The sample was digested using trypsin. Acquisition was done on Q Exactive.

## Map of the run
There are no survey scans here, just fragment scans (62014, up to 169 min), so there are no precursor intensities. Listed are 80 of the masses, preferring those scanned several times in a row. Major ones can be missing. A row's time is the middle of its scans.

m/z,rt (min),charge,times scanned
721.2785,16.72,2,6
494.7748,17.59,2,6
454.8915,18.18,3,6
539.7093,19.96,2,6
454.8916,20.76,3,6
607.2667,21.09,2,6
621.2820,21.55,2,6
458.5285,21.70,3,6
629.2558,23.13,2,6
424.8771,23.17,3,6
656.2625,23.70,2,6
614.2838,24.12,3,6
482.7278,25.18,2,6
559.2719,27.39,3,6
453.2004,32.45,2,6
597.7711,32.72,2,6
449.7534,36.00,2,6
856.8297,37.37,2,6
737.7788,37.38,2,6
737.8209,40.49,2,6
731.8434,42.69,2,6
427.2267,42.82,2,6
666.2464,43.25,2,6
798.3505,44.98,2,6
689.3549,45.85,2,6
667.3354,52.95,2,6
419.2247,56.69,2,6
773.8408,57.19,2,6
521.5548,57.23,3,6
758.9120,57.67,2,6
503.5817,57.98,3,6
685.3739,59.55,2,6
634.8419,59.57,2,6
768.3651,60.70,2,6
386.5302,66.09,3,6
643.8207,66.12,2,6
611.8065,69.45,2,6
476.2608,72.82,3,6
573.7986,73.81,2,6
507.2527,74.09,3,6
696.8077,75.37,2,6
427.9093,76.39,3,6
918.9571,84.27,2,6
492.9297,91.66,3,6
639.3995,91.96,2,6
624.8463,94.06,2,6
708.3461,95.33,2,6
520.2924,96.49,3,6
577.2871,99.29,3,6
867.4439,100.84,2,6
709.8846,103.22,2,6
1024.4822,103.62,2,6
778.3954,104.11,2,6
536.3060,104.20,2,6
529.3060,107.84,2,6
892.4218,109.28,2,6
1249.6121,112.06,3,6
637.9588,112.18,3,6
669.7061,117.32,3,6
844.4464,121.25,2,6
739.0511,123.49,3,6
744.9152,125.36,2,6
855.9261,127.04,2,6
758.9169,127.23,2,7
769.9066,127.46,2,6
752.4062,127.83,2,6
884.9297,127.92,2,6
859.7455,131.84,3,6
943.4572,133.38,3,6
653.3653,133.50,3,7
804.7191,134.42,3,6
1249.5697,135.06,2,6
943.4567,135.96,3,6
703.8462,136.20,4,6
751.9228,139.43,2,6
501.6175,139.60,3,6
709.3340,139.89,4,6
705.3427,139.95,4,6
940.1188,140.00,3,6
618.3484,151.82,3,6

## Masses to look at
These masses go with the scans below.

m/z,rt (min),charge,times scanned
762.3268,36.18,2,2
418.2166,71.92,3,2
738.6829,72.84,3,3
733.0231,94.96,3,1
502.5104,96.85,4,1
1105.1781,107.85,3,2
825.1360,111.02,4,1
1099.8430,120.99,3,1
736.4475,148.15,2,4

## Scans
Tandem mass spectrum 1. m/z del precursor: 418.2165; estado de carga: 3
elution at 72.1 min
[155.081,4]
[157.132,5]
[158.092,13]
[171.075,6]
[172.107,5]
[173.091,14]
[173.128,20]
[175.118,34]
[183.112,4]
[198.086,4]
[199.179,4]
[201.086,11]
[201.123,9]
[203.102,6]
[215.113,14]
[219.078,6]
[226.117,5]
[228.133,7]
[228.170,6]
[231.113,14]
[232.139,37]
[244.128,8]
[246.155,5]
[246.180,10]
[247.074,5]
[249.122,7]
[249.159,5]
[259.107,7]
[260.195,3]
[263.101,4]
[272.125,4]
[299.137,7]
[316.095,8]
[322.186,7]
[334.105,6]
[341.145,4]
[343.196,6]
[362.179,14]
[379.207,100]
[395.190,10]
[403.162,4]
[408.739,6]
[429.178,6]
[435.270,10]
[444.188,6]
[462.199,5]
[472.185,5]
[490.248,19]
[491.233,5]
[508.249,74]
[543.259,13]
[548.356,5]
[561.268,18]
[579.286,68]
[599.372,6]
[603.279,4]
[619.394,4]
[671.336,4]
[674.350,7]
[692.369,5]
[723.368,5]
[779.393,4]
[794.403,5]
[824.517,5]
ID: VKDMSLAEFGR
How sure: 0.99
Assignments: 379.21 -> y3 | 508.25 -> y4 | 579.29 -> y5 | 232.14 -> y2 | 175.12 -> y1 | 173.13 -> int SL-28 | 561.27 -> b5 | 173.09 -> int AE-28 | 215.11 -> y2-17 | 362.18 -> y3-17 | 158.09 -> y1-17 | 543.26 -> b5-18 | 201.09 -> int AE | 201.12 -> int SL | 244.13 -> int KD | 316.10 -> int DMS-18 | 674.35 -> b6 | 343.20 -> b3 | 228.17 -> b2 | 334.11 -> int DMS | 219.08 -> int MS | 247.07 -> int DM | 692.37 -> y6 | 462.20 -> int KDMS | 779.39 -> y7 | 183.11 -> int SL-18

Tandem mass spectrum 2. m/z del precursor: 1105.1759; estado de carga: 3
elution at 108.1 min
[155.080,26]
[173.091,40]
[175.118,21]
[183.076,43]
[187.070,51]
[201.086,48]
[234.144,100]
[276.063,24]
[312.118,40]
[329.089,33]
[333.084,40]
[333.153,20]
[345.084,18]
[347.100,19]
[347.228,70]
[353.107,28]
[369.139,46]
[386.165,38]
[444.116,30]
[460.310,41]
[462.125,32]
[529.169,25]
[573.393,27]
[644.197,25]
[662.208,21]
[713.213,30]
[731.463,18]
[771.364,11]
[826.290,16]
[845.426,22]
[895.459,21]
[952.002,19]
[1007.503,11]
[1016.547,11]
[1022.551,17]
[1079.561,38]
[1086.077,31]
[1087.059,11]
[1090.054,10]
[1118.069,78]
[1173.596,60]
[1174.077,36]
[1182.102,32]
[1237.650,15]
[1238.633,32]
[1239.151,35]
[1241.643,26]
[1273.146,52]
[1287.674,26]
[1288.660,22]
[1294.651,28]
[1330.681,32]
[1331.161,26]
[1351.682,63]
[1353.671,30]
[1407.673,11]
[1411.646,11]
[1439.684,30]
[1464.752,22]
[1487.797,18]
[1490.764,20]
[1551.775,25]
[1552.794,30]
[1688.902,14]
ID: EAESC(+57.02)DC(+57.02)LQGFQISHSLGGGTGAGM(+31.99)GTLLISK
How sure: 0.40
Alternatives: none of these, probability 0.60
Assignments: 234.14 -> y2 | 347.23 -> y3 | 1351.68 -> y15 | 201.09 -> b2 | 183.08 -> b2-18 | 460.31 -> y4 | 173.09 -> a2 | 312.12 -> b3-18 | 1079.56 -> y11 | 1294.65 -> y14 | 573.39 -> y5 | 1464.75 -> y16 | 333.15 -> int QGF | 731.46 -> y7 | 1022.55 -> y10 | 1237.65 -> y13

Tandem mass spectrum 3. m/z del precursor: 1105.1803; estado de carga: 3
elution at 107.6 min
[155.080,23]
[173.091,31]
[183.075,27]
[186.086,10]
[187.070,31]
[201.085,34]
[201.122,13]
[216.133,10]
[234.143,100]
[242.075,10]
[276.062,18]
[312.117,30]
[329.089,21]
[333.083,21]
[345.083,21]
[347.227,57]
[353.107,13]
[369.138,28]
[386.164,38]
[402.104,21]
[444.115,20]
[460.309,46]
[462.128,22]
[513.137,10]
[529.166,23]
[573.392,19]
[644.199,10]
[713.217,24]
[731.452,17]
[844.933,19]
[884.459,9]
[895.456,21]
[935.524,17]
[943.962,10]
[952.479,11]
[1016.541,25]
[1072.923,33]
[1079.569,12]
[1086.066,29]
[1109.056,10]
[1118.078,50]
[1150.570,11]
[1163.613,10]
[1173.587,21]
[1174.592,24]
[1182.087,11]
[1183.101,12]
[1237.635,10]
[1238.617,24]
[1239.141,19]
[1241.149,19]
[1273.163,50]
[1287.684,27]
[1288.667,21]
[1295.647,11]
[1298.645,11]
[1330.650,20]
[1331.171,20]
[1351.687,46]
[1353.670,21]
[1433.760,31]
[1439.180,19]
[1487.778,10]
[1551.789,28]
ID: EAESC(+57.02)DC(+57.02)LQGFQISHSLGGGTGAGM(+31.99)GTLLISK
How sure: 0.40
Alternatives: none of these, probability 0.60
Assignments: 234.14 -> y2 | 347.23 -> y3 | 1351.69 -> y15 | 460.31 -> y4 | 201.09 -> b2 | 173.09 -> a2 | 312.12 -> b3-18 | 1551.79 -> y17 | 183.08 -> b2-18 | 573.39 -> y5 | 844.93 -> y18^2 | 731.45 -> y7 | 1079.57 -> y11 | 216.13 -> y2-18 | 1237.64 -> y13 | 186.09 -> int GAG

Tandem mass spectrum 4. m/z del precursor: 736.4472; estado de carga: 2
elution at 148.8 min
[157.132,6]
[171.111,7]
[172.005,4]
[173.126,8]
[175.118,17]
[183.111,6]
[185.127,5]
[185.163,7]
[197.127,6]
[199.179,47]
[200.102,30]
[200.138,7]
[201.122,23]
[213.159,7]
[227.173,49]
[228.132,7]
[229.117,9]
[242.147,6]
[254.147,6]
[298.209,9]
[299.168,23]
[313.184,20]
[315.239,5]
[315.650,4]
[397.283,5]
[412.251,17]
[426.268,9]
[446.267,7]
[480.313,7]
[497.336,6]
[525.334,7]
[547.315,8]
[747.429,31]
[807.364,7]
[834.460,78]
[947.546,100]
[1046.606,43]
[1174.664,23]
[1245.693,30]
ID: LIAQVISSITASLR
How sure: 0.99
Assignments: 947.55 -> y9 | 834.46 -> y8 | 227.17 -> b2 | 199.18 -> a2 | 1046.61 -> y10 | 747.43 -> y7 | 200.10 -> int AQ | 1245.69 -> y12 | 1174.66 -> y11 | 299.17 -> int AQV | 201.12 -> int IS | 313.18 -> int IAQ | 412.25 -> int IAQV | 175.12 -> y1 | 426.27 -> b4 | 298.21 -> b3 | 547.32 -> y5 | 173.13 -> int IS-28 | 200.14 -> int QV-28 | 446.27 -> y4 | 213.16 -> int VI | 185.16 -> int VI-28 | 525.33 -> b5 | 228.13 -> int QV | 497.34 -> a5 | 157.13 -> int IA-28 | 183.11 -> int IS-18 | 185.13 -> int IA

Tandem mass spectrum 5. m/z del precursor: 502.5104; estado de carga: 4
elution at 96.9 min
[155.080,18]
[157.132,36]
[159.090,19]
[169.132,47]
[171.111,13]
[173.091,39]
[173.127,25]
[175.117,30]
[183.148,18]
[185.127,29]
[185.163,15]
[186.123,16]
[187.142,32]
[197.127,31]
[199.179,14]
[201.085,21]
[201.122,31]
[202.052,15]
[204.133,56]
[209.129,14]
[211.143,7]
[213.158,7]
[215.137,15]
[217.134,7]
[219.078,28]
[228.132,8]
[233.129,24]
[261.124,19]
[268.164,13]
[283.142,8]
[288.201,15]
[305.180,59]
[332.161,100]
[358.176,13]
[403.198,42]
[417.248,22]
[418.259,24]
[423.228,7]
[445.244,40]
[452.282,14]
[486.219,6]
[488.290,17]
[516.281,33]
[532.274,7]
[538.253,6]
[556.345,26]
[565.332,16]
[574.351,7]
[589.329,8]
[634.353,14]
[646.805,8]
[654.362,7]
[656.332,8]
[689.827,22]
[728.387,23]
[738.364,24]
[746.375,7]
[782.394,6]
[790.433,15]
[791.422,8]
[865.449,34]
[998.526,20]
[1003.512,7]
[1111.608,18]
ID: LAM(+15.99)IAISGMTHHYFLTGK
How sure: 0.99
Assignments: 332.16 -> b3 | 305.18 -> y3 | 204.13 -> y2 | 403.20 -> int AM(+15.99)IA | 445.24 -> b4 | 157.13 -> a2 | 865.45 -> y7 | 516.28 -> b5 | 201.12 -> y4-17^2 | 185.13 -> b2 | 418.26 -> y4 | 728.39 -> y6 | 689.83 -> y12^2 | 417.25 -> a4 | 488.29 -> a5 | 565.33 -> y5 | 186.12 -> y2-18 | 452.28 -> b5-64 | 268.16 -> b3-64 | 746.38 -> y13^2

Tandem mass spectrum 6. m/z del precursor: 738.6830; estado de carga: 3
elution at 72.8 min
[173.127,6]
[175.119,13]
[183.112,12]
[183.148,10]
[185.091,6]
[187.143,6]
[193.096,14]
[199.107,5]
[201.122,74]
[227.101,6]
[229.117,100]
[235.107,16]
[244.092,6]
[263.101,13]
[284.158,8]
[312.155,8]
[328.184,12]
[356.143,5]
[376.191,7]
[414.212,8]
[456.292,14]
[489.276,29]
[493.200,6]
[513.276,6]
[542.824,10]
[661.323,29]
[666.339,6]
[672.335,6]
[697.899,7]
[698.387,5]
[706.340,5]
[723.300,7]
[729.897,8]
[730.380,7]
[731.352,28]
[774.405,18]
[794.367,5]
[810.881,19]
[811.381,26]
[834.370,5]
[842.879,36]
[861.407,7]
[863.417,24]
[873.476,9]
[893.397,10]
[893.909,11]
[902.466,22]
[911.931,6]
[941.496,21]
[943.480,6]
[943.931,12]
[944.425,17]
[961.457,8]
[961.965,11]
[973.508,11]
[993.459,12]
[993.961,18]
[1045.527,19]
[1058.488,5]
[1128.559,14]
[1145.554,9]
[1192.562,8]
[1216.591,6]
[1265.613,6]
ID: VEVITPEDHM(+15.99)GDVIGDINSR isolated at M+2
How sure: 0.85
Alternatives: none of these, probability 0.15
Assignments: 229.12 -> b2 | 201.12 -> a2 | 661.32 -> y6 | 489.28 -> y4 | 1045.53 -> y10 | 774.41 -> y7 | 1128.56 -> y11-64 | 175.12 -> y1 | 328.18 -> b3 | 873.48 -> y8 | 1192.56 -> y11 | 376.19 -> y3 | 1265.61 -> y12-64

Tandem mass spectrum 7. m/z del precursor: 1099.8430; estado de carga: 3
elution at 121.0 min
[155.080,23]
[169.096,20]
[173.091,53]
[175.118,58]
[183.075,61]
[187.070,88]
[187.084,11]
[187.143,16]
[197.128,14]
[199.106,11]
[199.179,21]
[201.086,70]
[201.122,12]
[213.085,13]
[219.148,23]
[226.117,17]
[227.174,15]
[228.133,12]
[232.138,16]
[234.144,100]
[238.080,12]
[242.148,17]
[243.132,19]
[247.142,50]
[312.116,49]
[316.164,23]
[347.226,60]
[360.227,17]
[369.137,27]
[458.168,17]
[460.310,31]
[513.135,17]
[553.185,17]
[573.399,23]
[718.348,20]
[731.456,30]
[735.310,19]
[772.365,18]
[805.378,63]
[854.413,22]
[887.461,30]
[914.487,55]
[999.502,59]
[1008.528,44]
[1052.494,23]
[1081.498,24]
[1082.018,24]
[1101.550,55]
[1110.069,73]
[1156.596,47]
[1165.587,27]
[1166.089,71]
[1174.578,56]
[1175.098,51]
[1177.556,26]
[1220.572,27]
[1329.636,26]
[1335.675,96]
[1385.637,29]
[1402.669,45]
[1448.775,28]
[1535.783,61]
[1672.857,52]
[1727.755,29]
ID: EAESC(+57.02)DC(+57.02)LQGFQISHSLGGGTGAGM(+15.99)GTLLISK
How sure: 0.90
Assignments: 234.14 -> y2 | 1335.68 -> y15 | 201.09 -> b2 | 1535.78 -> y17 | 183.08 -> b2-18 | 347.23 -> y3 | 173.09 -> a2 | 1672.86 -> y18 | 312.12 -> b3-18 | 460.31 -> y4 | 731.46 -> y7 | 1448.78 -> y16 | 573.40 -> y5 | 228.13 -> int LGG

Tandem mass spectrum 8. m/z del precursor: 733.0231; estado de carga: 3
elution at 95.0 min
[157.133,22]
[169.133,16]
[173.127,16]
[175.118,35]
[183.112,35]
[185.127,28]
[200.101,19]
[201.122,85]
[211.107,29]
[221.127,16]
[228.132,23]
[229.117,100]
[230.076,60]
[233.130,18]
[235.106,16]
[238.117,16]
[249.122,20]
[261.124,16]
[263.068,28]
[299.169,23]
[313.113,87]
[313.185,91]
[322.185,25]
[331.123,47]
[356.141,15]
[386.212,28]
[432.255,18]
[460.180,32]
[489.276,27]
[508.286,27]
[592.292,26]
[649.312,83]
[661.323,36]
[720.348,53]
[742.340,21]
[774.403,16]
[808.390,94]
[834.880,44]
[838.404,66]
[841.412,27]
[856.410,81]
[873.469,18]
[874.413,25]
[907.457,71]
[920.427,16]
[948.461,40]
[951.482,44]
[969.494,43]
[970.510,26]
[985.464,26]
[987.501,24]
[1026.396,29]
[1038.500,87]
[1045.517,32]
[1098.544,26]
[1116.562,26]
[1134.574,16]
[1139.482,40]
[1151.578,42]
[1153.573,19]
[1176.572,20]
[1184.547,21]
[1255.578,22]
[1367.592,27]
ID: VEVITPEDHMGDVIGDINSR isolated at M+1
How sure: 0.90
Assignments: 229.12 -> b2 | 201.12 -> a2 | 661.32 -> y6 | 175.12 -> y1 | 1045.52 -> y10 | 211.11 -> b2-18 | 489.28 -> y4 | 1176.57 -> y11 | 873.47 -> y8 | 774.40 -> y7

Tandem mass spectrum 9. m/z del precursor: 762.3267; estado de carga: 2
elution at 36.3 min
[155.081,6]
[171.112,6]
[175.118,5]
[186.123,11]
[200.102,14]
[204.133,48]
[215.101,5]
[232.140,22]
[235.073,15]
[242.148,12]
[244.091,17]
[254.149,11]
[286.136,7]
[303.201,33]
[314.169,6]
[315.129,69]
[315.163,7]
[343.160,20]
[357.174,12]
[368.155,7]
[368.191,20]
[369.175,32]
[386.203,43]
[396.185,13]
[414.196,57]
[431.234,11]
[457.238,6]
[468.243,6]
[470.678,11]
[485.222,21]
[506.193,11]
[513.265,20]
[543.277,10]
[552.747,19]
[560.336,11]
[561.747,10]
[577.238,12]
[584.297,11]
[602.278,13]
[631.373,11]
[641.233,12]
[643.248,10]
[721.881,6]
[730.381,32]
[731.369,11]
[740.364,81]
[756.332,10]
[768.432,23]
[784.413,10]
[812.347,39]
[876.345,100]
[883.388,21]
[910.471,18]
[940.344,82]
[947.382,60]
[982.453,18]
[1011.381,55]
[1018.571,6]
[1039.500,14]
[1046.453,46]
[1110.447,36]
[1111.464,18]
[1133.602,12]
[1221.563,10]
ID: AGADVVAPSDMM(+31.99)DGR
How sure: 0.45
Alternatives: AGADVVAPSDM(+31.99)MDGR, probability 0.45
Assignments (best match): 940.34 -> y8 | 315.13 -> b4 | 414.20 -> b5 | 1011.38 -> y9 | 386.20 -> a5 | 1110.45 -> y10 | 232.14 -> y2 | 343.16 -> int GADV | 513.27 -> b6 | 244.09 -> int GAD | 200.10 -> b3 | 396.19 -> b5-18 | 641.23 -> y5 | 584.30 -> b7 | 470.68 -> y8^2 | 506.19 -> y9^2 | 286.14 -> int ADV | 314.17 -> int DVV | 175.12 -> y1

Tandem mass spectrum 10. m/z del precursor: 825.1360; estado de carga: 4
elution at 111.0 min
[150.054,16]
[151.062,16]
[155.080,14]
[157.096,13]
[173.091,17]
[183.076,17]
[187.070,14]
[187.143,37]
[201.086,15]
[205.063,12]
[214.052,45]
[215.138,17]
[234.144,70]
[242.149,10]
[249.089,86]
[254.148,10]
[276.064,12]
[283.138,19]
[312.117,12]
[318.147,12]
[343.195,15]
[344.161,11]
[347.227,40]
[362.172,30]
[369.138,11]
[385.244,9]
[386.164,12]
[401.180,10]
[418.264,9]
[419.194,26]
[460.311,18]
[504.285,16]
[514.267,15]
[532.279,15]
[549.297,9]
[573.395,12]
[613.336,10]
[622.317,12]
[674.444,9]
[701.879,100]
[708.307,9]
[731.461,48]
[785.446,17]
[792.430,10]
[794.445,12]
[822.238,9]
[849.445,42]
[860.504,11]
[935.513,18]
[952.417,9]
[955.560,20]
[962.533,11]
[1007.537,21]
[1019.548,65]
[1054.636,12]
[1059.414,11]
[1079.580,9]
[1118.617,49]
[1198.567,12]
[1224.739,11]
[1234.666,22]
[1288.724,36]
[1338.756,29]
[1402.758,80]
The same neutral mass as scan 7, in a different charge state, but 10 min earlier. Shared peaks include that scan's b2, y2, y3, y4, y5 and y7.
ID: EAESC(+57.02)DC(+57.02)LQGFQISHSLGGGTGAGM(+15.99)GTLLISK
How sure: 0.90
Assignments: 234.14 -> y2 | 731.46 -> y7 | 347.23 -> y3 | 419.19 -> int M(+15.99)GTL | 935.51 -> y9 | 460.31 -> y4 | 173.09 -> a2 | 183.08 -> b2-18 | 201.09 -> b2 | 312.12 -> b3-18 | 573.40 -> y5 | 385.24 -> int GTLL | 674.44 -> y6

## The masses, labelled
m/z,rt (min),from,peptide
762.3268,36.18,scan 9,AGADVVAPSDMM(+31.99)DGR (site uncertain)
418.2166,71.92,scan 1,VKDMSLAEFGR
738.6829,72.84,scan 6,VEVITPEDHM(+15.99)GDVIGDINSR isolated at M+2
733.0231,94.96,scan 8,VEVITPEDHMGDVIGDINSR isolated at M+1
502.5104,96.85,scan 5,LAM(+15.99)IAISGMTHHYFLTGK
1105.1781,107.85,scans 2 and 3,EAESC(+57.02)DC(+57.02)LQGFQISHSLGGGTGAGM(+31.99)GTLLISK (only a guess)
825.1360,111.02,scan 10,EAESC(+57.02)DC(+57.02)LQGFQISHSLGGGTGAGM(+15.99)GTLLISK
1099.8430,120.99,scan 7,EAESC(+57.02)DC(+57.02)LQGFQISHSLGGGTGAGM(+15.99)GTLLISK
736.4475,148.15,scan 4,LIAQVISSITASLR